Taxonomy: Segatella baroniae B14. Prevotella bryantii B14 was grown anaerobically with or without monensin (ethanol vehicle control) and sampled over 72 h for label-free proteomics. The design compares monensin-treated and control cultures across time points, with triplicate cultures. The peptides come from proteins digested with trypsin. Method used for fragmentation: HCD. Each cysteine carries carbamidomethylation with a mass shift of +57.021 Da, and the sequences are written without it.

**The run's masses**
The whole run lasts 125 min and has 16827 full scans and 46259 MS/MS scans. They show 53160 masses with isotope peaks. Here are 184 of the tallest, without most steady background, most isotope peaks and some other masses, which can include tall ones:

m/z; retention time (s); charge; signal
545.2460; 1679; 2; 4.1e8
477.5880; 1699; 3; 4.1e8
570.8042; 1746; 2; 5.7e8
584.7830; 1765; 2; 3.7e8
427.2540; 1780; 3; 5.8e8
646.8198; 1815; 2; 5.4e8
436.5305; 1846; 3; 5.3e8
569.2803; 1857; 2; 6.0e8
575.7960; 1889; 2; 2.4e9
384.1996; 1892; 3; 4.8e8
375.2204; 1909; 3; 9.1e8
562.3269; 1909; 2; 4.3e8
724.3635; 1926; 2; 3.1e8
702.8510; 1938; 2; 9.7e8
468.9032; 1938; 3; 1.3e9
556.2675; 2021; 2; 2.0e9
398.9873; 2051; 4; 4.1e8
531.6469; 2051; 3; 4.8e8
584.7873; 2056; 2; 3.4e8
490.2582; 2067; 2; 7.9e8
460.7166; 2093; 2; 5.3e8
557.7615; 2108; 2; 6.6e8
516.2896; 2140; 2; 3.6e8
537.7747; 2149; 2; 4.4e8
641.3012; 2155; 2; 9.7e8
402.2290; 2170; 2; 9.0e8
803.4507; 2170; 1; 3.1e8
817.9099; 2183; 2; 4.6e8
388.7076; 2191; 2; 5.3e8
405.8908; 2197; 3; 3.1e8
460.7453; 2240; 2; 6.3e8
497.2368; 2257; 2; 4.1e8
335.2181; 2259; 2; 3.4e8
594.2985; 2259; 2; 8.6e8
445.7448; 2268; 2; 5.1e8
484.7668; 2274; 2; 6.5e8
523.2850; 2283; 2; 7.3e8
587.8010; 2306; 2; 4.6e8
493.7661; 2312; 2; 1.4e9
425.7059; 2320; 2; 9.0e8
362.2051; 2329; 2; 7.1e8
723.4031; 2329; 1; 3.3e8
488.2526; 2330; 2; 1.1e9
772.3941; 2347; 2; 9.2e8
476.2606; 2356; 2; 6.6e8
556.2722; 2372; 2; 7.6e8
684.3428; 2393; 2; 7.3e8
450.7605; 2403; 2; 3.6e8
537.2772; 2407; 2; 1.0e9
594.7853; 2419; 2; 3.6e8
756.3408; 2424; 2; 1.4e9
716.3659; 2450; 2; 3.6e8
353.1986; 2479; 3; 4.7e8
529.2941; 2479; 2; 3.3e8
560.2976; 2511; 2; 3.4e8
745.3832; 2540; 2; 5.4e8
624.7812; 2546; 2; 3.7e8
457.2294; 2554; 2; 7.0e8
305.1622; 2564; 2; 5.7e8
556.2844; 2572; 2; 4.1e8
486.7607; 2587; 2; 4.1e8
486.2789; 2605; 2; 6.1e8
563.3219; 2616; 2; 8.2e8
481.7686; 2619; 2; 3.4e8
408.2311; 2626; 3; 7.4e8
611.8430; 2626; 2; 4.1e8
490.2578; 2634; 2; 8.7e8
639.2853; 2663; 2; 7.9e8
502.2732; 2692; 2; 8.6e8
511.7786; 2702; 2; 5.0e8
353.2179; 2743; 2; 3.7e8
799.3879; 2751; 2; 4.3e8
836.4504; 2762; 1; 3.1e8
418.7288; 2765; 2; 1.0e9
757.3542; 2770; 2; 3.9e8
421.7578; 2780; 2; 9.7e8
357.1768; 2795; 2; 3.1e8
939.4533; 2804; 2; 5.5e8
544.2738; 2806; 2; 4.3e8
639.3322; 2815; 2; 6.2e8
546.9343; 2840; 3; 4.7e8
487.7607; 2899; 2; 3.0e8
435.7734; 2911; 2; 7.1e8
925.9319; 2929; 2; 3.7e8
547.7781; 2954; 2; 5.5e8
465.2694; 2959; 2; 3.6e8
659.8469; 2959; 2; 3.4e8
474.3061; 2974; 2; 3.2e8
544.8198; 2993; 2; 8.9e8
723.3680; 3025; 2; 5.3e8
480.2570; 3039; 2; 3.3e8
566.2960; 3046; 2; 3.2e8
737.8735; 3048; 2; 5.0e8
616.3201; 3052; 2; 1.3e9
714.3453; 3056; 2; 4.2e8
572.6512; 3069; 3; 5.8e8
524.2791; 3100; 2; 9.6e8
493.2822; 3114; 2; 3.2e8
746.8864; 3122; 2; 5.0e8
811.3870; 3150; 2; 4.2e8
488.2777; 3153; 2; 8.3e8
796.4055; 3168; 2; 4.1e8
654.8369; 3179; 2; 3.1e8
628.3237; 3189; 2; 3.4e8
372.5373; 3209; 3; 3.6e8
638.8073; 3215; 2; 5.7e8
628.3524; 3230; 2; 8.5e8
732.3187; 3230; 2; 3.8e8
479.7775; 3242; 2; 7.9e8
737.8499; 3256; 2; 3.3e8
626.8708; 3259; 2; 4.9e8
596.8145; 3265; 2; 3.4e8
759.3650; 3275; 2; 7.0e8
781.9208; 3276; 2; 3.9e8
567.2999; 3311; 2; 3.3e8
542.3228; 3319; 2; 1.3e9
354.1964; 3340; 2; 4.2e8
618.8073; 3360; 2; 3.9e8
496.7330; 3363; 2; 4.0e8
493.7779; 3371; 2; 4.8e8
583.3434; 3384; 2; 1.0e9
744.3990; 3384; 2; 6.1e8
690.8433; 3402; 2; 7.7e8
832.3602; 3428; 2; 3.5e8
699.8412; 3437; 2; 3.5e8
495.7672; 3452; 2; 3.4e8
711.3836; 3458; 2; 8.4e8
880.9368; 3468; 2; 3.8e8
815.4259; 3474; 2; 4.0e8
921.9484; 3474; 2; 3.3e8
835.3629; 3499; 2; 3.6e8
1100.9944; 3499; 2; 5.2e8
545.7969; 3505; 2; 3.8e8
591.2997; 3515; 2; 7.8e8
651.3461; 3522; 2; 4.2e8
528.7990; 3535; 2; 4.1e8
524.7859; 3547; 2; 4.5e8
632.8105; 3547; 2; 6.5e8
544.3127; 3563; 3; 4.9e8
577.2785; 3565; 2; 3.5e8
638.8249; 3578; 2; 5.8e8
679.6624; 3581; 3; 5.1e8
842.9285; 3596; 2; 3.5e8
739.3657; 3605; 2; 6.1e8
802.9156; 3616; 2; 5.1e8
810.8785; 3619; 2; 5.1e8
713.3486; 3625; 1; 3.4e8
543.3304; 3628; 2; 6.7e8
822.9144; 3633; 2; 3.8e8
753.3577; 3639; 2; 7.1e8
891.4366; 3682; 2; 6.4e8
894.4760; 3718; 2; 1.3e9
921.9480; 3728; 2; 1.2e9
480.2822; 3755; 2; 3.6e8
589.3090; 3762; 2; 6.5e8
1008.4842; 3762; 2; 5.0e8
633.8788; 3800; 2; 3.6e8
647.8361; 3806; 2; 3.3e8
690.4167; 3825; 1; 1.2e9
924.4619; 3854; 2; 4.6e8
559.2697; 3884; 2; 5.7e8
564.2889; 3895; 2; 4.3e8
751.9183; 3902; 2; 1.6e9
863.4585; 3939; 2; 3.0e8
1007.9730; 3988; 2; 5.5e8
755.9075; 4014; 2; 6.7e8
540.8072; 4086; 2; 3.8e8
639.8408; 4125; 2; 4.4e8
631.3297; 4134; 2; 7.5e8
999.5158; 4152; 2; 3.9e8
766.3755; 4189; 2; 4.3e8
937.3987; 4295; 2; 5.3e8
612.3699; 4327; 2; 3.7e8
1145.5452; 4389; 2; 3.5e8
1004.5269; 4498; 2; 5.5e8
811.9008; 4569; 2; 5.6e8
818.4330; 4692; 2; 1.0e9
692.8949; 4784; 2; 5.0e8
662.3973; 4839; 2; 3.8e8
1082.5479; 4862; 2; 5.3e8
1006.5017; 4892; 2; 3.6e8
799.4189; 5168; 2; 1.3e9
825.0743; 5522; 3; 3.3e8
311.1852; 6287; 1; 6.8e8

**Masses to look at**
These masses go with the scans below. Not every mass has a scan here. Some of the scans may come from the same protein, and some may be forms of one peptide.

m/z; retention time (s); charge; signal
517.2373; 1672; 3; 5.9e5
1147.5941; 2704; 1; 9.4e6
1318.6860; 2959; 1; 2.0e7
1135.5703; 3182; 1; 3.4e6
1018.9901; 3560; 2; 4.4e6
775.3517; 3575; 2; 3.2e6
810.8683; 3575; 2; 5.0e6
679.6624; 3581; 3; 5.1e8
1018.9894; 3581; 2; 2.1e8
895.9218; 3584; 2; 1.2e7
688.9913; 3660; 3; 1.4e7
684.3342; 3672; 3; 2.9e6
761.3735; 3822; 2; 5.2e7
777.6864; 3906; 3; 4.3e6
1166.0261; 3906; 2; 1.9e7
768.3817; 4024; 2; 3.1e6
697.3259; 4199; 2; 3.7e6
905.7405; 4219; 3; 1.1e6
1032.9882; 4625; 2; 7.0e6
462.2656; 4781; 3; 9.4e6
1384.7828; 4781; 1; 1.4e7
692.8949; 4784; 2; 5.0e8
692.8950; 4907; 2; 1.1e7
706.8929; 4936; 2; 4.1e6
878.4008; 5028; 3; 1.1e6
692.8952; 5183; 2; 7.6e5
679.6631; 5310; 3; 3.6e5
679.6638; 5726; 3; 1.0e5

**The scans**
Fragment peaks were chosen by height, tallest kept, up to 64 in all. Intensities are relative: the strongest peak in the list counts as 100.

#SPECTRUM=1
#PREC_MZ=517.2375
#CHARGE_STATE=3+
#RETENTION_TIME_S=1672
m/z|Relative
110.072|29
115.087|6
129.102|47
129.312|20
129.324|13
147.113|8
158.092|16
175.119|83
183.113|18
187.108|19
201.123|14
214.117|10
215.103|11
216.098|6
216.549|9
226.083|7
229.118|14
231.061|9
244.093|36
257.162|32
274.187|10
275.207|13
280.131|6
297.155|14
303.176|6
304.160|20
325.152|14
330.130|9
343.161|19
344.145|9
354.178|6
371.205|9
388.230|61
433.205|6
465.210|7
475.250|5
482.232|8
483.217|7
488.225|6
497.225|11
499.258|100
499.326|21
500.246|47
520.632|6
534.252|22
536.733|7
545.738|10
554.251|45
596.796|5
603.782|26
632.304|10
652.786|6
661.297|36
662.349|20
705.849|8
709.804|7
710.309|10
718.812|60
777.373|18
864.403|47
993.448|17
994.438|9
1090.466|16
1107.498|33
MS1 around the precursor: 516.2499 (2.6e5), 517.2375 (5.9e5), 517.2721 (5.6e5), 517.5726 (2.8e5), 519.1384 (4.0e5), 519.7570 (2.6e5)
Top hit: LDDVNESDKTEER (very strong, 99%)
From: Flavodoxin (PBR_2474, D8DZB4, Segatella baroniae)
Identified fragments:
175.119  y1
718.812  y12(2+)
864.403  y7
554.251  y9(2+)
244.093  internal NE
661.297  y11(2+)
1107.498  y9
603.782  y10(2+)
534.252  y4
662.349  y5
304.160  y2
187.108  internal DV-CO
343.161  internal VNE
777.373  y6
993.448  y8
158.092  y1-NH3
1090.466  y9-NH3
201.123  a2
229.118  b2
325.152  internal VNE-H2O
497.225  y8(2+)
215.103  internal DV
214.117  internal VN
710.309  y12-H2O(2+) M+1
545.738  y9-NH3(2+)
344.145  b3
231.061  internal DD
330.130  internal DDV
226.083  internal NE-H2O
709.804  y12-H2O(2+)
216.098  internal NE-CO
652.786  y11-NH3(2+)
433.205  y3
488.225  y8-H2O(2+)

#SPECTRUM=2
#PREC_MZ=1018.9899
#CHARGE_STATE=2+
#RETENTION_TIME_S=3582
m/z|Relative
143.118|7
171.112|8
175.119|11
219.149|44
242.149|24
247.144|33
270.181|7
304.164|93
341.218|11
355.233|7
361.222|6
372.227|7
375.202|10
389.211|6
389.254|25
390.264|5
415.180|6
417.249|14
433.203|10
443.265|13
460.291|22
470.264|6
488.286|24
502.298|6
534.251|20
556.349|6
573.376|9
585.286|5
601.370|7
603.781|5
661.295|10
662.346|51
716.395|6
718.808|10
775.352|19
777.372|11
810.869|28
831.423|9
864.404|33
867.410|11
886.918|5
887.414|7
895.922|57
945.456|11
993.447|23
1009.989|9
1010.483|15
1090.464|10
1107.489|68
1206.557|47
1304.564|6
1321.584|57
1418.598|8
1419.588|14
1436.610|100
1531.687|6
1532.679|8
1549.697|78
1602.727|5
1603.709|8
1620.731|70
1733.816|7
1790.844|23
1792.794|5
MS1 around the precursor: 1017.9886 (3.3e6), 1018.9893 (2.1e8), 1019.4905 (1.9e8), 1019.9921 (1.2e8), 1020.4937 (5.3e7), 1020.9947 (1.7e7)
Compared with scan 1, the neutral mass is about 487.27 Da heavier. The peaks in common include that scan's y5, y6, y7, y8, y9, y10(2+), y11(2+) and y12(2+). Shifted by that mass: scan 1's b2 to 716.395 (b7 here), b3 to 831.423 (b8 here).
Top hit: FVGLALDDVNESDKTEER (very strong, 99%)
From: Flavodoxin (PBR_2474, D8DZB4, Segatella baroniae)
Identified fragments:
1436.610  y12
304.164  b3
1549.697  y13
1620.731  y14
1107.489  y9
895.922  y16(2+)
1321.584  y11
662.346  y5
1206.557  y10
219.149  a2
864.404  y7
247.144  b2
810.869  y14(2+)
389.254  a4
242.149  internal GLA
488.286  b5
1790.844  y16
993.447  y8
460.291  a5
534.251  y4
775.352  y13(2+)
1010.483  precursor-NH3(2+)
417.249  b4
1419.588  y12-NH3
945.456  y17(2+)
175.119  y1
777.372  y6
867.410  b16(2+)
341.218  internal VGLA
1090.464  y9-NH3
661.295  y11(2+)
433.203  y3
718.808  y12(2+)
831.423  b8
1009.989  precursor-H2O(2+)
573.376  a6
1532.679  y13-NH3
171.112  internal GL
1603.709  y14-NH3
1418.598  y12-H2O
143.118  internal GL-CO
601.370  b6
270.181  internal VGL
887.414  y16-NH3(2+)
1733.816  b16
355.233  internal GLAL
716.395  b7
1304.564  y11-NH3
415.180  internal ALDD
1531.687  y13-H2O
1602.727  y14-H2O
886.918  y16-H2O(2+)
603.781  y10(2+)

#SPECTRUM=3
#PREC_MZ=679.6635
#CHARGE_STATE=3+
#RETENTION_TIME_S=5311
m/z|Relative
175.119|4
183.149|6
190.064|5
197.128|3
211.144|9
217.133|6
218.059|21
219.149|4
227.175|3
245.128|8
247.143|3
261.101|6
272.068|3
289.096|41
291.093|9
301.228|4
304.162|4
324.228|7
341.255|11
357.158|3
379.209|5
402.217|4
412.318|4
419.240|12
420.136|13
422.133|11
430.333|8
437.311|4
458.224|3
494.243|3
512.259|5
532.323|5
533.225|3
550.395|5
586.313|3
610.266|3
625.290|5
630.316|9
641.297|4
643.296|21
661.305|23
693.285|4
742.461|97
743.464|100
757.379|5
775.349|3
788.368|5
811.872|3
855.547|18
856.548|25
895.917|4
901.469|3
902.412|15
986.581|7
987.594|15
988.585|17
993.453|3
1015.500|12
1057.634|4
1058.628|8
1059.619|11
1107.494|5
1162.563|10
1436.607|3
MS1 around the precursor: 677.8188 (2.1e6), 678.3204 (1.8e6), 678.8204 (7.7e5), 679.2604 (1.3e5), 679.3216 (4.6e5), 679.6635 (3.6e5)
The same neutral mass as scan 2, at another charge, but 29 min later. Shared peaks include that scan's b3, y1, y8, y9, y11(2+), y12, y13(2+) and y16(2+).
Top hit: FVGLALDDVNESDKTEER (strong, 90%)
From: Flavodoxin (PBR_2474, D8DZB4, Segatella baroniae)
Identified fragments:
661.305  y11(2+)
1107.494  y9
175.119  y1
895.917  y16(2+)
219.149  a2
304.162  b3
993.453  y8
1436.607  y12
247.143  b2
775.349  y13(2+)
Likely interfering peptide: VPFINFFDGFR [z=2] - b2 197.128, y3 379.209, y5 641.297, y6 788.368, y7 902.412, y8 1015.500, y9 1162.563

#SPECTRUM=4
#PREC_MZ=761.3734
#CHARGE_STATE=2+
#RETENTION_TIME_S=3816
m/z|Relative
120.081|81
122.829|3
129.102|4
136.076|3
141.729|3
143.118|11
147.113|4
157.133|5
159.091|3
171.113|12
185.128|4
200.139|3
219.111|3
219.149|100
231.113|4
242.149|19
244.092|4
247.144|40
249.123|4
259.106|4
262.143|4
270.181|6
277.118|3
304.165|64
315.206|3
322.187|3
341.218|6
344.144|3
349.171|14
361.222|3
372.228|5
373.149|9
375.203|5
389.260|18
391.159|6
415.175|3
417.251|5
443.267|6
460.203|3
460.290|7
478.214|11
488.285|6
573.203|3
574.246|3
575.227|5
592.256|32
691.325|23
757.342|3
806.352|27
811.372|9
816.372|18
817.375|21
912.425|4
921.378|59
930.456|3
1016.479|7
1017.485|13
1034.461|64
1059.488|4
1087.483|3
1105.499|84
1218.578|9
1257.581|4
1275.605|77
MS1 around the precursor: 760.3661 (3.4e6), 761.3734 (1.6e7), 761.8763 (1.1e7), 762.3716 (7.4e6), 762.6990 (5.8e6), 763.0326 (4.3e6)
Relative to scan 2, this peptide measures about 515.23 Da lighter. The peaks in common include that scan's b2, b3, b4 and b5. Shifted by that mass: that scan's y5 to 147.113 (y1 here), y6 to 262.143 (y2 here), y7 to 349.171 (y3 here), y8 to 478.214 (y4 here), y9 to 592.256 (y5 here).
Top hit: FVGLALDDVNESDK (very strong, 99%)
From: Flavodoxin (PBR_2474, D8DZB4, Segatella baroniae)
Identified fragments:
219.149  a2
1105.499  y10
120.081  imm(F)
1275.605  y12
304.165  b3
1034.461  y9
921.378  y8
247.144  b2
592.256  y5
806.352  y7
691.325  y6
242.149  internal GLA
349.171  y3
171.113  internal GL
143.118  internal GL-CO
478.214  y4
1218.578  y11
460.290  a5
270.181  internal VGL
341.218  internal VGLA
488.285  b5
575.227  y5-NH3
417.251  b4
157.133  internal LA-CO
147.113  y1
129.102  y1-H2O
185.128  internal LA
262.143  y2
244.092  internal NE
460.203  y4-H2O
1087.483  y10-H2O
574.246  y5-H2O
344.144  internal LDD

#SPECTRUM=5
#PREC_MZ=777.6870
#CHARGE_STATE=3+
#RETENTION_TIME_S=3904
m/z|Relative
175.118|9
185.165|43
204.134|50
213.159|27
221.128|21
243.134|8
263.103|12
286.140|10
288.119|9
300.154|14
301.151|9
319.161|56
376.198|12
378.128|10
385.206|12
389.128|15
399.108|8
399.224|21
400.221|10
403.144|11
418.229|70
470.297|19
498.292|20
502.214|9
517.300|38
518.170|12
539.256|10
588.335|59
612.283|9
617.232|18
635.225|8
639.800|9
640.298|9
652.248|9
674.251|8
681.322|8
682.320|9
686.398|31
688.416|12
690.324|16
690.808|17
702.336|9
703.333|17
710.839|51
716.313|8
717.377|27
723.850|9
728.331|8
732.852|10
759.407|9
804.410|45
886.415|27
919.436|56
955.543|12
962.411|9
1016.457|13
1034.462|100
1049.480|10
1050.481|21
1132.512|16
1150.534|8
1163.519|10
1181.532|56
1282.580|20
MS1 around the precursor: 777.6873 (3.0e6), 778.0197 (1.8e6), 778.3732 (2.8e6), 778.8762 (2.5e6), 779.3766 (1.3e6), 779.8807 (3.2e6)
Top hit: VLEGVSADDYTFDDSEAVVDGK (very strong, 99%)
From: Flavodoxin (PBR_2474, D8DZB4, Segatella baroniae)
Identified fragments:
1034.462  y10
418.229  y4
588.335  y6
1181.532  y11
319.161  y3
919.436  y9
204.134  y2
804.410  y8
185.165  a2
517.300  y5
886.415  b9
213.159  b2
717.377  y7
399.224  b4
1282.580  y12
498.292  b5
470.297  a5
1132.512  b11-H2O
389.128  internal SADD
300.154  internal LEG
1016.457  y10-H2O
385.206  internal AVVD
263.103  internal FD
403.144  internal DSEA
400.221  y4-H2O
1049.480  b10
286.140  internal EGV
378.128  internal FDD
1163.519  y11-H2O
288.119  internal SEA
301.151  y3-H2O
1150.534  b11
243.134  internal LE

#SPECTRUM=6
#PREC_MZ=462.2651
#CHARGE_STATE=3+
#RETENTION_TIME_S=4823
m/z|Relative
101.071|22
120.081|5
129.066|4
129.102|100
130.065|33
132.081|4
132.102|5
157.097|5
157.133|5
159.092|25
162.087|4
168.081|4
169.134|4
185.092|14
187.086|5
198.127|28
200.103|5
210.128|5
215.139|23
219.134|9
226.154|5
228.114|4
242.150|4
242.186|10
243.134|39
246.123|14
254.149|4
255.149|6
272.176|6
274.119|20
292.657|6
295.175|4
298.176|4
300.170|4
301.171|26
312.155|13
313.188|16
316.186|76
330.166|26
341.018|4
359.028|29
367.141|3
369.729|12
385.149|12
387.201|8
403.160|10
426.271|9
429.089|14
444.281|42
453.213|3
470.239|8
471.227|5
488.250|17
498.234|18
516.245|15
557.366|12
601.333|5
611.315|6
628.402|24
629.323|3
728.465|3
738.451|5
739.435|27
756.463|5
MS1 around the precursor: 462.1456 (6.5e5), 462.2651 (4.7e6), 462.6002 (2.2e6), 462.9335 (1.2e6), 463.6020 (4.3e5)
Top hit: IESWLQAIKPSL (very strong, 99%)
From: Flavodoxin (PBR_2474, D8DZB4, Segatella baroniae)
Identified fragments:
316.186  y3
444.281  y4
243.134  b2
739.435  y7-NH3
330.166  b3
159.092  imm(W)
628.402  y6
215.139  a2
101.071  imm(Q)
274.119  internal SW
498.234  b4-H2O
488.250  a4
313.188  internal LQA
516.245  b4
185.092  internal PS
246.123  internal SW-CO
312.155  b3-H2O
385.149  internal ESW-H2O
557.366  y5
369.729  y7-H2O(2+)
403.160  internal ESW
242.186  internal IK
426.271  y4-H2O
219.134  y2
387.201  internal SWL
272.176  internal WL-CO
611.315  b5-H2O
132.102  y1
157.097  internal PS-CO
601.333  a5
226.154  internal KP
756.463  y7
200.103  internal QA
738.451  y7-H2O
242.150  internal LQ
298.176  y3-H2O
300.170  internal WL
629.323  b5

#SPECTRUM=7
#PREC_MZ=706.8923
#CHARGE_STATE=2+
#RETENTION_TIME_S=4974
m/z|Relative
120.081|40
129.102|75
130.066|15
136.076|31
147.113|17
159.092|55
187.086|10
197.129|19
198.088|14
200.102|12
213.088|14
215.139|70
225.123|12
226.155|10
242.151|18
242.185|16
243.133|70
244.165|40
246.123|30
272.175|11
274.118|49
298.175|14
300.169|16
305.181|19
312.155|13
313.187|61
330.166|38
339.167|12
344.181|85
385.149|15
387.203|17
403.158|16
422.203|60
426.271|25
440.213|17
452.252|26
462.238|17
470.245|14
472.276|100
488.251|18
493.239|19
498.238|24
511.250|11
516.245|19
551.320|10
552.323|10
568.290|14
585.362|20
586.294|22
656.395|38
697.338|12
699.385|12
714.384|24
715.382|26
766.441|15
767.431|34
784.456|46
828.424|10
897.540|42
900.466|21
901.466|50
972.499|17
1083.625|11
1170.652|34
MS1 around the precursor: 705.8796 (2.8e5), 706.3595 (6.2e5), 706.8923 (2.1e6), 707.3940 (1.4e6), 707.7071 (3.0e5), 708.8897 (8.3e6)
Compared with scan 6, this peptide measures about 28.00 Da heavier. Shared peaks include scan 6's b2, b3 and b4. Moved by the same mass: that scan's y3 to 344.181, y4 to 472.276, y5 to 585.362, y6 to 656.395, y7 to 784.456.
Top hit: IESWLQAIKPS[Formyl]L (strong, 85%)
From: Flavodoxin (PBR_2474, D8DZB4, Segatella baroniae)
Identified fragments:
472.276  y4
344.181  y3
215.139  a2
243.133  b2
313.187  internal LQA
159.092  imm(W)
274.118  internal SW
784.456  y7
897.540  y8
330.166  b3
656.395  y6
1170.652  y10
767.431  y7-NH3
246.123  internal SW-CO
426.271  internal LQAI
498.238  b4-H2O
585.362  y5
516.245  b4
488.251  a4
242.151  internal LQ
387.203  internal SWL
300.169  internal WL
403.158  internal ESW
242.185  internal IK
766.441  y7-H2O
385.149  internal ESW-H2O
213.088  internal PS[Formyl]
312.155  b3-H2O
200.102  internal QA
225.123  b2-H2O
272.175  internal WL-CO
1083.625  y9
828.424  b7
226.155  internal KP

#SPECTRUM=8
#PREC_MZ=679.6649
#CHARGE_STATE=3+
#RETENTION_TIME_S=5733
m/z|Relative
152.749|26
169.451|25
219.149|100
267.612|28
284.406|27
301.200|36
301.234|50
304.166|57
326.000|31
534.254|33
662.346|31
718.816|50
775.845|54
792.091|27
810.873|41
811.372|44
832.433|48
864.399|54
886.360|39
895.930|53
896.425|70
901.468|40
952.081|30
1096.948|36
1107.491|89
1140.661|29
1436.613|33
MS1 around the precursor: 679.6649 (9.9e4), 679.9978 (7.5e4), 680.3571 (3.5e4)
Same precursor as scan 3, but 7 min later. Shared peaks include that scan's b3, y9, y12 and y16(2+).
Top hit: FVGLALDDVNESDKTEER (strong, 90%)
From: Flavodoxin (PBR_2474, D8DZB4, Segatella baroniae)
Identified fragments:
219.149  a2
1107.491  y9
896.425  y16(2+) M+1
304.166  b3
864.399  y7
895.930  y16(2+)
718.816  y12(2+)
811.372  y14(2+) M+1
810.873  y14(2+)
1436.613  y12
534.254  y4
662.346  y5

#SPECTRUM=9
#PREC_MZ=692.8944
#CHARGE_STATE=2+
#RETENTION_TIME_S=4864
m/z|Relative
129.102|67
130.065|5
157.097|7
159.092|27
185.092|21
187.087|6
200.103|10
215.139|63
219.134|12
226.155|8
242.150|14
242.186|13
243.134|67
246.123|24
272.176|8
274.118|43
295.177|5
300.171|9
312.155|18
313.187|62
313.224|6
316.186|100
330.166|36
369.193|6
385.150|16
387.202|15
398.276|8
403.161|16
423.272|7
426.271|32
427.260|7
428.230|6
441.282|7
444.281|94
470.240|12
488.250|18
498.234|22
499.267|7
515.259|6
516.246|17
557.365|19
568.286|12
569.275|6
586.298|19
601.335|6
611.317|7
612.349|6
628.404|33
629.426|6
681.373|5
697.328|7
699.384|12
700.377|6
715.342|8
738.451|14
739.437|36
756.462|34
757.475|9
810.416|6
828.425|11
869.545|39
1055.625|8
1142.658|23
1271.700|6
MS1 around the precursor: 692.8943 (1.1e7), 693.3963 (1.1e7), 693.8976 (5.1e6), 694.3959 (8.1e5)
The same neutral mass as scan 6, in a different charge state. Shared peaks include that scan's b3, b4, y2, y3, y4, y5, y6 and y7.
Top hit: IESWLQAIKPSL (very strong, 99%)
From: Flavodoxin (PBR_2474, D8DZB4, Segatella baroniae)
Identified fragments:
316.186  y3
444.281  y4
243.134  b2
215.139  a2
313.187  internal LQA
274.118  internal SW
869.545  y8
739.437  y7-NH3
330.166  b3
756.462  y7
628.404  y6
426.271  y4-H2O
159.092  imm(W)
246.123  internal SW-CO
1142.658  y10
498.234  b4-H2O
185.092  internal PS
557.365  y5
488.250  a4
312.155  b3-H2O
516.246  b4
385.150  internal ESW-H2O
403.161  internal ESW
387.202  internal SWL
242.150  internal LQ
738.451  y7-H2O
242.186  internal IK
219.134  y2
828.425  b7
200.103  internal QA
300.171  internal WL
1055.625  y9
272.176  internal WL-CO
226.155  internal KP
499.267  internal WLQA
427.260  y4-NH3
441.282  internal QAIK
157.097  internal PS-CO
611.317  b5-H2O
369.193  internal SWL-H2O
1271.700  y11
428.230  internal WLQ
515.259  internal SWLQ
313.224  internal AIK
810.416  b7-H2O

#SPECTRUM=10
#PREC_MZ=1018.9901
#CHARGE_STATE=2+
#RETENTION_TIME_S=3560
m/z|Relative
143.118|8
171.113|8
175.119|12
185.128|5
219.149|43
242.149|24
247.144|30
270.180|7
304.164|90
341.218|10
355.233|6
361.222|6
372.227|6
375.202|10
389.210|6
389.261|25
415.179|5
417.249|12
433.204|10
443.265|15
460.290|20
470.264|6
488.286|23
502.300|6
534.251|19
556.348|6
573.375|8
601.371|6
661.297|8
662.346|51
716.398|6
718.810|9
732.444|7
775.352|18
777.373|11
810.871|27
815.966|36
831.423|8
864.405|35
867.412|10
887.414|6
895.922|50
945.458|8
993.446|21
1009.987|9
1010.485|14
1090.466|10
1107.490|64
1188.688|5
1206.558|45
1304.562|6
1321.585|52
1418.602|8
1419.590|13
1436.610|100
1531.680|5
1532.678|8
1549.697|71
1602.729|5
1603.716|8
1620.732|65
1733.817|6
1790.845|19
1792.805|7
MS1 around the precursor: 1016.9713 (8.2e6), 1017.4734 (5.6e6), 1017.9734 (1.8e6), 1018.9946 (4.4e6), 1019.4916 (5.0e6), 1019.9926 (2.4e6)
Same precursor as scan 2 and at about the same time. Shared peaks include scan 2's y12(2+), y13, y13(2+), y14, y14(2+), y16, y16(2+) and y17(2+).
Top hit: FVGLALDDVNESDKTEER (very strong, 99%)
From: Flavodoxin (PBR_2474, D8DZB4, Segatella baroniae)
Identified fragments:
1436.610  y12
304.164  b3
1549.697  y13
1620.732  y14
1107.490  y9
1321.585  y11
662.346  y5
895.922  y16(2+)
1206.558  y10
219.149  a2
864.405  y7
247.144  b2
810.871  y14(2+)
242.149  internal GLA
488.286  b5
993.446  y8
460.290  a5
534.251  y4
1790.845  y16
775.352  y13(2+)
1010.485  precursor-NH3(2+)
1419.590  y12-NH3
417.249  b4
175.119  y1
777.373  y6
867.412  b16(2+)
1090.466  y9-NH3
341.218  internal VGLA
433.204  y3
718.810  y12(2+)
1009.987  precursor-H2O(2+)
1603.716  y14-NH3
1532.678  y13-NH3
661.297  y11(2+)
573.375  a6
1418.602  y12-H2O
945.458  y17(2+)
171.113  internal GL
831.423  b8
143.118  internal GL-CO
270.180  internal VGL
887.414  y16-NH3(2+)
601.371  b6
1304.562  y11-NH3
716.398  b7
1733.817  b16
355.233  internal GLAL
415.179  internal ALDD
1531.680  y13-H2O
185.128  internal LA
1602.729  y14-H2O

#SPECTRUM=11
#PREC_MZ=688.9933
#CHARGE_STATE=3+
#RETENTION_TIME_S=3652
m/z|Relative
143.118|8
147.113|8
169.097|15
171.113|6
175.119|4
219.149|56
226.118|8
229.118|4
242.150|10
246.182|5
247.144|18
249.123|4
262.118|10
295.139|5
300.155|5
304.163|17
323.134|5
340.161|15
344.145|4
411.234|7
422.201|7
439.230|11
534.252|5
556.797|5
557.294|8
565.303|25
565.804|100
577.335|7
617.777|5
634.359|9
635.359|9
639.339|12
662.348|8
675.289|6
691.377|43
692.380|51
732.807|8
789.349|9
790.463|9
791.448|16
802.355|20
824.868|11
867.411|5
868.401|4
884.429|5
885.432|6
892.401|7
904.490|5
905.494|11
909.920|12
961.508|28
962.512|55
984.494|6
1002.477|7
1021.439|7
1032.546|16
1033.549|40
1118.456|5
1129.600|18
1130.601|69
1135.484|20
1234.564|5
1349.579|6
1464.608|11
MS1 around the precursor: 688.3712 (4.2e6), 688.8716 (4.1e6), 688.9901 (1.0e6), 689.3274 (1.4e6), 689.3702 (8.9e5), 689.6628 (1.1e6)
Compared with scan 8, the neutral mass is about 27.99 Da heavier. Recurring here: scan 8's b3, y4 and y5. Shifted by that mass, divided by the ion's charge: that scan's y7 to 892.401, y9 to 1135.484, y12 to 1464.608, y12(2+) to 732.807, y14(2+) to 824.868.
Top hit: FVGLALDDVNES[Formyl]DKTEER (strong, 90%)
From: Flavodoxin (PBR_2474, D8DZB4, Segatella baroniae)
Identified fragments:
219.149  a2
1135.484  y9
247.144  b2
304.163  b3
909.920  y16(2+)
824.868  y14(2+)
1464.608  y12
242.150  internal GLA
789.349  y13(2+)
732.807  y12(2+)
662.348  y5
892.401  y7
1021.439  y8
1349.579  y11
675.289  y11(2+)
1234.564  y10
534.252  y4
1118.456  y9-NH3
617.777  y10(2+)
300.155  internal ALD
175.119  y1
344.145  internal LDD

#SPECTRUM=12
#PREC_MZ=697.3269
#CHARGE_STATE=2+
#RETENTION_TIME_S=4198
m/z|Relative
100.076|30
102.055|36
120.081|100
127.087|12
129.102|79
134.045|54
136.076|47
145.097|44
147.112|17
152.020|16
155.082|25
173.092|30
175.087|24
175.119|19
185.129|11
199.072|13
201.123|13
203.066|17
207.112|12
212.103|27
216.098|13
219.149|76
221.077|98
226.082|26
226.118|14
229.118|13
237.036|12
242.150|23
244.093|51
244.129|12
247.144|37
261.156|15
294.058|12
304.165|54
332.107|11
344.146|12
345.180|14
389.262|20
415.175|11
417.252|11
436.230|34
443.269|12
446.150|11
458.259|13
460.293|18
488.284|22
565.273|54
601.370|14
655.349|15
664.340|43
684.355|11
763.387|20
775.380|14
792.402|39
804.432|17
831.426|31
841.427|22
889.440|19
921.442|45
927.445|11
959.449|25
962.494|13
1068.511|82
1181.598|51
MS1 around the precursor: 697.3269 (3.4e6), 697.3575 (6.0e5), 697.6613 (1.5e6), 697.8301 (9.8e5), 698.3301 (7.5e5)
Against scan 4, this peptide measures about 128.09 Da lighter. The peaks in common include that scan's b2, b3, b4 and b5. Moved by the same mass: scan 4's y2 to 134.045 (y1 here), y3 to 221.077 (y2 here).
Top hit: FVGLALDDVNESD (very strong, 99%)
From: Flavodoxin (PBR_2474, D8DZB4, Segatella baroniae)
Identified fragments:
120.081  imm(F)
221.077  y2
219.149  a2
134.045  y1
304.165  b3
247.144  b2
102.055  imm(E)
831.426  b8
242.150  internal GLA
488.284  b5
460.293  a5
203.066  y2-H2O
601.370  b6
344.146  internal LDD
417.252  b4
332.107  y3-H2O
446.150  y4-H2O

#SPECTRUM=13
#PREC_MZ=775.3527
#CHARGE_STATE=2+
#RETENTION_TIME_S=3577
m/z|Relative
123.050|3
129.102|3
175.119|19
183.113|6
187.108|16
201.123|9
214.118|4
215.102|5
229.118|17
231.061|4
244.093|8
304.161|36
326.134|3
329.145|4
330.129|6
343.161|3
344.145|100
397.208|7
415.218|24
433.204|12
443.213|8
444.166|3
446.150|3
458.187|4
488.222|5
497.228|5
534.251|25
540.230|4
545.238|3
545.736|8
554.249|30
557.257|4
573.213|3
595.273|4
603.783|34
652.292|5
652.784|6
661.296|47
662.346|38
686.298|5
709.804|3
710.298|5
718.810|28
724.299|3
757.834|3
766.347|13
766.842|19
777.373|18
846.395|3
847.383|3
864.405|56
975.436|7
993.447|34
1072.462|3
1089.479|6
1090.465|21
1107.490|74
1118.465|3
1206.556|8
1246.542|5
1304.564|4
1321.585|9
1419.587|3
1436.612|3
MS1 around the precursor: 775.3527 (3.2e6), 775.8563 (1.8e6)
Same neutral mass as scan 1, in a different charge state, but 32 min later. Recurring here: scan 1's y7, y8, y8(2+), y9, y9(2+), y10(2+), y11(2+) and y12(2+).
Top hit: LDDVNESDKTEER (very strong, 99%)
From: Flavodoxin (PBR_2474, D8DZB4, Segatella baroniae)
Identified fragments:
344.145  b3
1107.490  y9
864.405  y7
661.296  y11(2+)
662.346  y5
304.161  y2
993.447  y8
603.783  y10(2+)
554.249  y9(2+)
718.810  y12(2+)
534.251  y4
415.218  a4
1090.465  y9-NH3
766.842  precursor-NH3(2+)
175.119  y1
777.373  y6
229.118  b2
187.108  internal DV-CO
766.347  precursor-H2O(2+)
433.204  y3
1321.585  y11
201.123  a2
443.213  b4
244.093  internal NE
545.736  y9-NH3(2+)
1206.556  y10
975.436  y8-H2O
652.784  y11-NH3(2+)
330.129  internal DDV
1089.479  y9-H2O
215.102  internal DV
710.298  y12-NH3(2+)
686.298  b6
1246.542  b11
488.222  y8-H2O(2+)
497.228  y8(2+)
652.292  y11-H2O(2+)
329.145  internal DVN
595.273  y10-NH3(2+)
557.257  b5
458.187  internal DVNE
231.061  internal DD
214.118  internal VN
1304.564  y11-NH3
540.230  b5-NH3
1436.612  y12
709.804  y12-H2O(2+)
846.395  y7-H2O
1419.587  y12-NH3
545.238  y9-H2O(2+)
847.383  y7-NH3
326.134  b3-H2O
343.161  internal VNE
446.150  internal NESD

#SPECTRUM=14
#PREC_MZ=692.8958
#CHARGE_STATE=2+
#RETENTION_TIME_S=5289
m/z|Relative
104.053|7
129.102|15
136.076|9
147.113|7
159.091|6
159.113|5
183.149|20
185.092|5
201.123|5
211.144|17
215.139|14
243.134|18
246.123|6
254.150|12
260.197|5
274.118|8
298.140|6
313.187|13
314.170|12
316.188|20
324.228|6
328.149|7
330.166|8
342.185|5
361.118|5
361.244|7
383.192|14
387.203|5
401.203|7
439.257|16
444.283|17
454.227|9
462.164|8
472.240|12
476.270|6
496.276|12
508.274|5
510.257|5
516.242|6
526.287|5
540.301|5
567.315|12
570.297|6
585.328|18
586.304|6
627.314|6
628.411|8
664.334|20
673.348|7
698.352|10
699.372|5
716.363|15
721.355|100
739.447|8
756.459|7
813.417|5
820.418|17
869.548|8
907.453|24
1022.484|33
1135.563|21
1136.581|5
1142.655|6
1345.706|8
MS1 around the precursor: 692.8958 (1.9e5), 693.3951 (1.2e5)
Same precursor as scan 9, but 7 min later. The peaks in common include scan 9's b3, b4, y3, y4, y6, y7, y8 and y10.
Top hit: IESWLQAIKPSL (very strong, 99%)
From: Flavodoxin (PBR_2474, D8DZB4, Segatella baroniae)
Identified fragments:
316.188  y3
243.134  b2
444.283  y4
215.139  a2
330.166  b3
869.548  y8
628.411  y6
739.447  y7-NH3
756.459  y7
516.242  b4
1142.655  y10
159.091  imm(W)
201.123  y2-H2O

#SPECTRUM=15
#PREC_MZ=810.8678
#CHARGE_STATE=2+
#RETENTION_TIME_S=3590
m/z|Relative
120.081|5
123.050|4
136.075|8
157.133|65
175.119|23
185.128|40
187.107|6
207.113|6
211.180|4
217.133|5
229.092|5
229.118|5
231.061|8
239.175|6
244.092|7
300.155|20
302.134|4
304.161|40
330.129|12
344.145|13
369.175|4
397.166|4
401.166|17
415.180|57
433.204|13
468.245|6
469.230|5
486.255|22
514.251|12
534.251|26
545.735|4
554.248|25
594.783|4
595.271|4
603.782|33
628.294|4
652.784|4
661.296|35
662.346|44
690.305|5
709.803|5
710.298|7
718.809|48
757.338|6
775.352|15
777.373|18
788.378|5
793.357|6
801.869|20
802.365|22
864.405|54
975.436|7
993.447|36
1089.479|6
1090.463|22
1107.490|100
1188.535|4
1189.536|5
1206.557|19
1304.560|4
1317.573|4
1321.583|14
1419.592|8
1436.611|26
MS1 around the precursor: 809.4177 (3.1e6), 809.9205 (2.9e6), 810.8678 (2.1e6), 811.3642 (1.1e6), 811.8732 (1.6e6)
Relative to scan 13, this peptide measures about 71.03 Da heavier. The two peak together, so the shorter may have broken off the longer in the ion source. Shared peaks include scan 13's y9, y9(2+), y10, y10(2+), y11, y11(2+), y12 and y12(2+). Moved by the same mass: that scan's b2 to 300.155 (b3 here), b3 to 415.180 (b4 here), b4 to 514.251 (b5 here), b5 to 628.294 (b6 here), b6 to 757.338 (b7 here).
Top hit: ALDDVNESDKTEER (very strong, 99%)
From: Flavodoxin (PBR_2474, D8DZB4, Segatella baroniae)
Identified fragments:
1107.490  y9
157.133  a2
415.180  b4
864.405  y7
718.809  y12(2+)
662.346  y5
185.128  b2
304.161  y2
993.447  y8
661.296  y11(2+)
603.782  y10(2+)
534.251  y4
1436.611  y12
554.248  y9(2+)
175.119  y1
1090.463  y9-NH3
486.255  a5
802.365  precursor-H2O(2+) M+1
300.155  b3
801.869  precursor-H2O(2+)
1206.557  y10
777.373  y6
775.352  y13(2+)
1321.583  y11
344.145  internal LDD
433.204  y3
514.251  b5
330.129  internal DDV
1419.592  y12-NH3
231.061  internal DD
975.436  y8-H2O
244.092  internal NE
710.298  y12-NH3(2+)
1089.479  y9-H2O
757.338  b7
229.118  internal LD
1189.536  y10-NH3
709.803  y12-H2O(2+)
652.784  y11-NH3(2+)
628.294  b6
1317.573  b12
545.735  y9-NH3(2+)
595.271  y10-NH3(2+)
1304.560  y11-NH3
1188.535  b11

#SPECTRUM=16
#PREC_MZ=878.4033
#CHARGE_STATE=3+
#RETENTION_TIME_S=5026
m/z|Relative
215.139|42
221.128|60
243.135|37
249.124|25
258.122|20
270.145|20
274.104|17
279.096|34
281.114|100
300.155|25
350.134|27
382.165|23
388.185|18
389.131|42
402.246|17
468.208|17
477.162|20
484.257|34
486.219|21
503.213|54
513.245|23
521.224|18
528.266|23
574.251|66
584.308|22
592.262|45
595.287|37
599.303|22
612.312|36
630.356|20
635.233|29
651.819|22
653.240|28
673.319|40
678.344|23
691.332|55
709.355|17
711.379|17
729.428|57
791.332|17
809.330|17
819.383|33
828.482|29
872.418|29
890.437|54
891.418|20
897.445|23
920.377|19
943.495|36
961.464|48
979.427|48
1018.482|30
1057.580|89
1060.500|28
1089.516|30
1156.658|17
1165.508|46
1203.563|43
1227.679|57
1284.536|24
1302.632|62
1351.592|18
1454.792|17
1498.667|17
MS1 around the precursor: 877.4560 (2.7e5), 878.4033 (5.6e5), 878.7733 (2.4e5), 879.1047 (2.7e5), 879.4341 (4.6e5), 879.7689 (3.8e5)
Top hit: ELYDAVQAAGANVLEGVSADDYTFD (very strong, 99%)
From: Flavodoxin (PBR_2474, D8DZB4, Segatella baroniae)
Identified fragments:
281.114  y2
574.251  b5-H2O
1302.632  b13
691.332  b6
890.437  b8
503.213  b4-H2O
961.464  b9
592.262  b5
1203.563  b12
389.131  internal SADD
215.139  a2
673.319  b6-H2O
243.135  b2
819.383  b7
1018.482  b10
1089.516  b11
872.418  b8-H2O
350.134  internal YDA
300.155  internal LEG
382.165  y3
388.185  b3-H2O
521.224  b4
274.104  internal SAD

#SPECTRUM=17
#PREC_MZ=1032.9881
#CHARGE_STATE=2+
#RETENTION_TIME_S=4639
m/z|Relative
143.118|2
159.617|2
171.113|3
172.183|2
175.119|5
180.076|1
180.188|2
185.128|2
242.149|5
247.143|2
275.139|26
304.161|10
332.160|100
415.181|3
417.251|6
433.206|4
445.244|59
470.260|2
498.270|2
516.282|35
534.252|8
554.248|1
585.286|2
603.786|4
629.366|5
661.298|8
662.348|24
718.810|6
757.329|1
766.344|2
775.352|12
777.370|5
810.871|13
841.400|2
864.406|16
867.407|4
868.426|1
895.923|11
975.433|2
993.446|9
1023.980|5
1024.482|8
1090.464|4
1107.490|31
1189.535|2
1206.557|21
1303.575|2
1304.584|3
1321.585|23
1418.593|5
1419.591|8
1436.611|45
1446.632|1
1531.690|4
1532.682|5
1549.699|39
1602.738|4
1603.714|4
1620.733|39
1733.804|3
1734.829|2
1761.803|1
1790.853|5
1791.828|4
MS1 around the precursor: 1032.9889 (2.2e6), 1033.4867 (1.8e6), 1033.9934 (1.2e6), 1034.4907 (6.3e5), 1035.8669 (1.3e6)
Same neutral mass as scan 11, in a different charge state, but 16 min later. A modification may sit on another residue here, which would move the fragments between the two sites. Recurring here: scan 11's y1, y4 and y5.
Top hit: [Formyl]-FVGLALDDVNESDKTEER (strong, 85%)
From: Flavodoxin (PBR_2474, D8DZB4, Segatella baroniae)
Identified fragments:
332.160  b3
445.244  b4
1436.611  y12
1620.733  y14
1549.699  y13
516.282  b5
1107.490  y9
275.139  b2
662.348  y5
1321.585  y11
1206.557  y10
864.406  y7
810.871  y14(2+)
775.352  y13(2+)
895.923  y16(2+)
304.161  y2
993.446  y8
534.252  y4
1419.591  y12-NH3
1024.482  precursor-NH3(2+)
661.298  y11(2+)
718.810  y12(2+)
417.251  a4
1790.853  y16
242.149  internal GLA
175.119  y1
1532.682  y13-NH3
629.366  b6
1418.593  y12-H2O
1023.980  precursor-H2O(2+)
777.370  y6
433.206  y3
1090.464  y9-NH3
867.407  y15(2+)
1603.714  y14-NH3
603.786  y10(2+)
1531.690  y13-H2O
1304.584  y11-H2O M+1
1733.804  y15
415.181  internal ALDD
171.113  internal GL
1189.535  y10-NH3
1303.575  y11-H2O
975.433  y8-H2O
498.270  b5-H2O
766.344  y13-H2O(2+)
143.118  internal GL-CO
247.143  a2
185.128  internal LA
554.248  y9(2+)
1761.803  b16

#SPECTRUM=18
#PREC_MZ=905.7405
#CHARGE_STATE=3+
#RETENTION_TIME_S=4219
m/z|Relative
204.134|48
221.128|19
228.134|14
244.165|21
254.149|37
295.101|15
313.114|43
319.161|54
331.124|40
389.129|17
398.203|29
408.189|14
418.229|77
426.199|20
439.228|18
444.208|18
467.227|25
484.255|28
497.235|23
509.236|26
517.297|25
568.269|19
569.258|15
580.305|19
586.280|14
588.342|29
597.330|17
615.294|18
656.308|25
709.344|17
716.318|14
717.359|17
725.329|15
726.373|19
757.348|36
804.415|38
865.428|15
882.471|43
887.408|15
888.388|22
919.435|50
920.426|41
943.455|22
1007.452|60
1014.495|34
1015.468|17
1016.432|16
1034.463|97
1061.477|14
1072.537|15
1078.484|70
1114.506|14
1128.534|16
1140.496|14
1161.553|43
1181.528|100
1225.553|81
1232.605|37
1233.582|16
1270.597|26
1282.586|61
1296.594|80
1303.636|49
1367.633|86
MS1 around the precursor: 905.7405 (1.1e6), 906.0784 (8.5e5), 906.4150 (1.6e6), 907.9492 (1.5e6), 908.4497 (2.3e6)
Compared with scan 5, the neutral mass is about 384.16 Da heavier. The peaks in common include that scan's y4, y5, y6, y8, y9, y10, y11 and y12. Moved by the same mass: scan 5's b2 to 597.330 (b7 here), b5 to 882.471 (b10 here), b9 to 1270.597 (b14 here).
Top hit: AAGANVLEGVSADDYTFDDSEAVVDGK (very strong, 99%)
From: Flavodoxin (PBR_2474, D8DZB4, Segatella baroniae)
Identified fragments:
1181.528  y11
1034.463  y10
418.229  y4
1282.586  y12
319.161  y3
919.435  y9
204.134  y2
882.471  b10
804.415  y8
588.342  y6
484.255  b6
1270.597  b14
517.297  y5
467.227  b6-NH3
580.305  b7-NH3
726.373  b8
389.129  internal SADD
709.344  b8-NH3
597.330  b7
865.428  b10-NH3

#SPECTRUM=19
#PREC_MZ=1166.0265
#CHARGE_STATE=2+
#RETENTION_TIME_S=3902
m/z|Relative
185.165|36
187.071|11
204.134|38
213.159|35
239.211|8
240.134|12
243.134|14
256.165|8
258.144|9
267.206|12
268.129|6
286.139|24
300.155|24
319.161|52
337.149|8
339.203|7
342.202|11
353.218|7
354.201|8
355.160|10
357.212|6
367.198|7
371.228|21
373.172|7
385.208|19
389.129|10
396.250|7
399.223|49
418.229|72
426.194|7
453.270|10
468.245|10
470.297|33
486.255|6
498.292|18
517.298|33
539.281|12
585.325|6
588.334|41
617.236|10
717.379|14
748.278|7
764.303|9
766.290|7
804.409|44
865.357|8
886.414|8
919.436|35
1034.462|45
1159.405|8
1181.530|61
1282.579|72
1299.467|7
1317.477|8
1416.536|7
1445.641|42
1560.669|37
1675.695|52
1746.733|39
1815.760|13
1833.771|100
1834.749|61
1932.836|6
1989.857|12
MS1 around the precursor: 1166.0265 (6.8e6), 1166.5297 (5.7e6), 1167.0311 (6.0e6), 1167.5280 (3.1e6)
The same neutral mass as scan 5, in a different charge state and at about the same time. Shared peaks include scan 5's y5, y6, y7, y8, y9, y10, y11 and y12.
Top hit: VLEGVSADDYTFDDSEAVVDGK (very strong, 99%)
From: Flavodoxin (PBR_2474, D8DZB4, Segatella baroniae)
Identified fragments:
1833.771  y17
418.229  y4
1282.579  y12
1181.530  y11
319.161  y3
1675.695  y15
399.223  b4
1034.462  y10
804.409  y8
1445.641  y13
588.334  y6
1746.733  y16
204.134  y2
1560.669  y14
185.165  a2
213.159  b2
919.436  y9
517.298  y5
470.297  a5
300.155  internal LEG
286.139  internal EGV
371.228  a4
385.208  internal AVVD
498.292  b5
243.134  internal LE
717.379  y7
1815.760  y17-H2O
240.134  internal VSA-H2O
1989.857  y19
187.071  internal EG
342.202  b3
389.129  internal SADD
258.144  internal VSA
865.357  y16-NH3(2+)
886.414  b9
373.172  internal EGVS
1932.836  y18
268.129  internal EGV-H2O
585.325  b6

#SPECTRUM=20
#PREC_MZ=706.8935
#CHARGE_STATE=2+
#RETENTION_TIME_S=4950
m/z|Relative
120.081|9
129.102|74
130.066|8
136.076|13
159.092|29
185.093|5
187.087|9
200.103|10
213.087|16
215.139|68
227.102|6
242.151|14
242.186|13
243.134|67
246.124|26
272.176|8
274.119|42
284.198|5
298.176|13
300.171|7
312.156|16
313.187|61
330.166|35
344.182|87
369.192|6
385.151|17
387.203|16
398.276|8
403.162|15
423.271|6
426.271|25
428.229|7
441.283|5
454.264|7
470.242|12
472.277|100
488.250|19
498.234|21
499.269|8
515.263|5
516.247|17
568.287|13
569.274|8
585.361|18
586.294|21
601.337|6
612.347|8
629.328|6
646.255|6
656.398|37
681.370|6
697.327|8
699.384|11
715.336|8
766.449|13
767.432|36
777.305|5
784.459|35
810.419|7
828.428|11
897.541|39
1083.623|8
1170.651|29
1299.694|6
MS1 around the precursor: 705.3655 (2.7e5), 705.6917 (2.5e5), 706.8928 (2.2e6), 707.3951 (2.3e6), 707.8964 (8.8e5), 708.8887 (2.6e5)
Same precursor as scan 7 and at about the same time. Shared peaks include scan 7's y3, y4, y5, y6, y7, y8, y9 and y10.
Top hit: IESWLQAIKPS[Formyl]L (strong, 85%)
From: Flavodoxin (PBR_2474, D8DZB4, Segatella baroniae)
Identified fragments:
472.277  y4
344.182  y3
215.139  a2
243.134  b2
313.187  internal LQA
274.119  internal SW
897.541  y8
656.398  y6
767.432  y7-NH3
784.459  y7
330.166  b3
1170.651  y10
159.092  imm(W)
246.124  internal SW-CO
426.271  internal LQAI
498.234  b4-H2O
488.250  a4
585.361  y5
385.151  internal ESW-H2O
516.247  b4
312.156  b3-H2O
387.203  internal SWL
213.087  internal PS[Formyl]
403.162  internal ESW
242.151  internal LQ
766.449  y7-H2O
242.186  internal IK
828.428  b7
200.103  internal QA
1083.623  y9
272.176  internal WL-CO
499.269  internal WLQA
810.419  b7-H2O
428.229  internal WLQ
300.171  internal WL
454.264  y4-H2O
601.337  a5
1299.694  y11
629.328  b5
369.192  internal SWL-H2O
185.093  internal PS[Formyl]-CO
441.283  internal QAIK
515.263  internal SWLQ

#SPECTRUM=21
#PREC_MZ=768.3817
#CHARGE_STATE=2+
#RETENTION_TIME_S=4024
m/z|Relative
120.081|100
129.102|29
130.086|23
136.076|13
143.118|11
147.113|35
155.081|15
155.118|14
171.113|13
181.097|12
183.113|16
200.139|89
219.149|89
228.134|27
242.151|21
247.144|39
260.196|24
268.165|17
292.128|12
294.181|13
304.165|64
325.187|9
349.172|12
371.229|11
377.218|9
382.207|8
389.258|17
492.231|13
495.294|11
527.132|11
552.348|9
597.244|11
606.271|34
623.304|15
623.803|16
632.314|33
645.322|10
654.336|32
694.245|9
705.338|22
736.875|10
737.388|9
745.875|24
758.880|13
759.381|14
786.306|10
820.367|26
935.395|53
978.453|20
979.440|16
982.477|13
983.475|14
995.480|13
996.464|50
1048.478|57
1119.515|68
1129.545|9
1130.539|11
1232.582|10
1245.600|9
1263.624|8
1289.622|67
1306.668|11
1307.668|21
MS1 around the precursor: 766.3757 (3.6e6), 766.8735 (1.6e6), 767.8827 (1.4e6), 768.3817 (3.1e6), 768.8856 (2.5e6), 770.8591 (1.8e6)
Compared with scan 4, this peptide measures about 14.02 Da heavier. Shared peaks include that scan's b2, b3, y1 and y3. Shifted by that mass: scan 4's y4 to 492.231, y5 to 606.271, y6 to 705.338, y7 to 820.367, y8 to 935.395.
Top hit: FVGLALDDVNE[Methyl]SDK (strong, 90%)
From: Flavodoxin (PBR_2474, D8DZB4, Segatella baroniae)
Identified fragments:
120.081  imm(F)
219.149  a2
1119.515  y10
1289.622  y12
304.165  b3
1048.478  y9
935.395  y8
247.144  b2
147.113  y1
606.271  y5
129.102  y1-H2O
820.367  y7
130.086  y1-NH3
705.338  y6
242.151  internal GLA
759.381  precursor-H2O(2+)
492.231  y4
171.113  internal GL
349.172  y3
143.118  internal GL-CO

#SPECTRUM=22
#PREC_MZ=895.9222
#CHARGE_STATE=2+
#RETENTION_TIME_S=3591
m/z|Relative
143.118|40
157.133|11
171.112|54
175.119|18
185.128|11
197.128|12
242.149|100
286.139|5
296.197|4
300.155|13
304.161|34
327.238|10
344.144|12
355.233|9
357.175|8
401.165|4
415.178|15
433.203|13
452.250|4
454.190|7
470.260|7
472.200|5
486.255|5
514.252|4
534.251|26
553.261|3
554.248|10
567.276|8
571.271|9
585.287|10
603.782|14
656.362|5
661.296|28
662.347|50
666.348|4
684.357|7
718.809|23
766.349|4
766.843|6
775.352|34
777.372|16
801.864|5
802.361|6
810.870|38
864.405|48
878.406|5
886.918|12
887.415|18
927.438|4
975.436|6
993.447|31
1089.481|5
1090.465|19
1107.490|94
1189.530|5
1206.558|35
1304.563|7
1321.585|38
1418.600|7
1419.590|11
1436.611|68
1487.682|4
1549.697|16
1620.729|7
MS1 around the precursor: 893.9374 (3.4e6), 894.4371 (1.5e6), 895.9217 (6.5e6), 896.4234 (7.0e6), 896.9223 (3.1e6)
Relative to scan 15, the neutral mass is about 170.11 Da heavier. The peaks in common include that scan's y9(2+), y10, y10(2+), y11, y11(2+), y12, y12(2+) and y13(2+). Moved by the same mass: that scan's b2 to 355.233 (b4 here), b3 to 470.260 (b5 here), b4 to 585.287 (b6 here), b5 to 684.357 (b7 here), b7 to 927.438 (b9 here).
Top hit: GLALDDVNESDKTEER (very strong, 99%)
From: Flavodoxin (PBR_2474, D8DZB4, Segatella baroniae)
Identified fragments:
242.149  b3
1107.490  y9
1436.611  y12
171.112  b2
662.347  y5
864.405  y7
143.118  a2
810.870  y14(2+)
1321.585  y11
1206.558  y10
775.352  y13(2+)
304.161  y2
993.447  y8
661.296  y11(2+)
534.251  y4
718.809  y12(2+)
1090.465  y9-NH3
175.119  y1
887.415  precursor-NH3(2+)
1549.697  y13
777.372  y6
603.782  y10(2+)
300.155  internal ALD
433.203  y3
344.144  internal LDD
886.918  precursor-H2O(2+)
185.128  internal LA
1419.590  y12-NH3
157.133  internal LA-CO
585.287  b6
327.238  a4
554.248  y9(2+)
355.233  b4
567.276  b6-H2O
1620.729  y14
684.357  b7
470.260  b5
1418.600  y12-H2O
1304.563  y11-NH3
802.361  y14-NH3(2+)
766.843  y13-NH3(2+)
975.436  y8-H2O
1089.481  y9-H2O
801.864  y14-H2O(2+)
1189.530  y10-NH3
656.362  a7
666.348  b7-H2O
1487.682  b14
452.250  b5-H2O
766.349  y13-H2O(2+)
927.438  b9

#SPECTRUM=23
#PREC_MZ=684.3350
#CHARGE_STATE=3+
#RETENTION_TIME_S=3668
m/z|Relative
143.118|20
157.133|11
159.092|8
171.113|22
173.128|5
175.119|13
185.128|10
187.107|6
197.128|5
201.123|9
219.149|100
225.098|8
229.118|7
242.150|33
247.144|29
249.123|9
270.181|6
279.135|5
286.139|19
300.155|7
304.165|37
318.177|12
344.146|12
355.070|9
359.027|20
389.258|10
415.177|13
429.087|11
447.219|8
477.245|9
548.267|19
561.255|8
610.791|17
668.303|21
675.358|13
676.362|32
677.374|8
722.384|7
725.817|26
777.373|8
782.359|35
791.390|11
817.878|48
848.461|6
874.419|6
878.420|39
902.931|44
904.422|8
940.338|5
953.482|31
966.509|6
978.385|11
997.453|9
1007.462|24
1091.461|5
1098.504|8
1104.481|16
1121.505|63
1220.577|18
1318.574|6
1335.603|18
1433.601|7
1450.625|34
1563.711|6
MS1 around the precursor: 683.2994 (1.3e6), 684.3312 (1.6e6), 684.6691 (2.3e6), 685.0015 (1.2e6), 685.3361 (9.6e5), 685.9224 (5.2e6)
Compared with scan 8, this peptide measures about 14.01 Da heavier. Shared peaks include that scan's b3. Shifted by that mass: that scan's y4 to 548.267, y5 to 676.362, y7 to 878.420, y9 to 1121.505, y12 to 1450.625.
Top hit: FVGLALDDVNESDKTEE[Methyl]R (strong, 90%)
From: Flavodoxin (PBR_2474, D8DZB4, Segatella baroniae)
Identified fragments:
219.149  a2
1121.505  y9
817.878  y14(2+)
902.931  y16(2+)
878.420  y7
304.165  b3
782.359  y13(2+)
1450.625  y12
242.150  internal GLA
676.362  y5
247.144  b2
725.817  y12(2+)
1007.462  y8
171.113  internal GL
668.303  y11(2+)
143.118  internal GL-CO
548.267  y4
1335.603  y11
1220.577  y10
610.791  y10(2+)
1104.481  y9-NH3
175.119  y1
318.177  y2
344.146  internal LDD
157.133  internal LA-CO
791.390  y6
185.128  internal LA
201.123  internal LD-CO
561.255  y9(2+)
447.219  y3
1433.601  y12-NH3
229.118  internal LD
300.155  internal ALD
1563.711  y13
874.419  y15(2+)
270.181  internal VGL
1318.574  y11-NH3

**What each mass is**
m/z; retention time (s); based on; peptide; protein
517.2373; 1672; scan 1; LDDVNESDKTEER; Flavodoxin (D8DZB4)
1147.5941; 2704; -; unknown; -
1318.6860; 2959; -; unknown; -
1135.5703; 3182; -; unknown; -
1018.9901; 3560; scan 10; FVGLALDDVNESDKTEER; Flavodoxin (D8DZB4)
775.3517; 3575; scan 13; LDDVNESDKTEER; Flavodoxin (D8DZB4)
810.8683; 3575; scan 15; ALDDVNESDKTEER; Flavodoxin (D8DZB4)
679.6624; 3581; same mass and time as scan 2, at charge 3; FVGLALDDVNESDKTEER; Flavodoxin (D8DZB4)
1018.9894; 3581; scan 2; FVGLALDDVNESDKTEER; Flavodoxin (D8DZB4)
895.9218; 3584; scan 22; GLALDDVNESDKTEER; Flavodoxin (D8DZB4)
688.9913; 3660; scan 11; FVGLALDDVNES[Formyl]DKTEER; Flavodoxin (D8DZB4)
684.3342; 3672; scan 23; FVGLALDDVNESDKTEE[Methyl]R; Flavodoxin (D8DZB4)
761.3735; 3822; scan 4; FVGLALDDVNESDK; Flavodoxin (D8DZB4)
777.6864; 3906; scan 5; VLEGVSADDYTFDDSEAVVDGK; Flavodoxin (D8DZB4)
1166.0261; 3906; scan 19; VLEGVSADDYTFDDSEAVVDGK; Flavodoxin (D8DZB4)
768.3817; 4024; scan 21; FVGLALDDVNE[Methyl]SDK; Flavodoxin (D8DZB4)
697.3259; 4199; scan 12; FVGLALDDVNESD; Flavodoxin (D8DZB4)
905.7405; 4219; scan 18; AAGANVLEGVSADDYTFDDSEAVVDGK; Flavodoxin (D8DZB4)
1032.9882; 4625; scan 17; [Formyl]-FVGLALDDVNESDKTEER; Flavodoxin (D8DZB4)
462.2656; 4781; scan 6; IESWLQAIKPSL; Flavodoxin (D8DZB4)
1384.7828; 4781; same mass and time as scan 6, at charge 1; IESWLQAIKPSL; Flavodoxin (D8DZB4)
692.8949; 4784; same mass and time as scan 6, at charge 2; IESWLQAIKPSL; Flavodoxin (D8DZB4)
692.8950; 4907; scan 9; IESWLQAIKPSL; Flavodoxin (D8DZB4)
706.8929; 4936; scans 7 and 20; IESWLQAIKPS[Formyl]L; Flavodoxin (D8DZB4)
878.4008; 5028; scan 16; ELYDAVQAAGANVLEGVSADDYTFD; Flavodoxin (D8DZB4)
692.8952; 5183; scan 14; IESWLQAIKPSL; Flavodoxin (D8DZB4)
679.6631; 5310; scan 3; FVGLALDDVNESDKTEER; Flavodoxin (D8DZB4)
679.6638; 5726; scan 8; FVGLALDDVNESDKTEER; Flavodoxin (D8DZB4)

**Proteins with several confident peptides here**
- Scans 1, 2, 3, 4, 5, 6, 7, 8, 9, 10, 11, 12, 13, 14, 15, 16, 17, 18, 19, 20, 21, 22 and 23: 10 peptides of Flavodoxin (PBR_2474, D8DZB4, Segatella baroniae). These scans cover residues 101-164 of its 164 residues.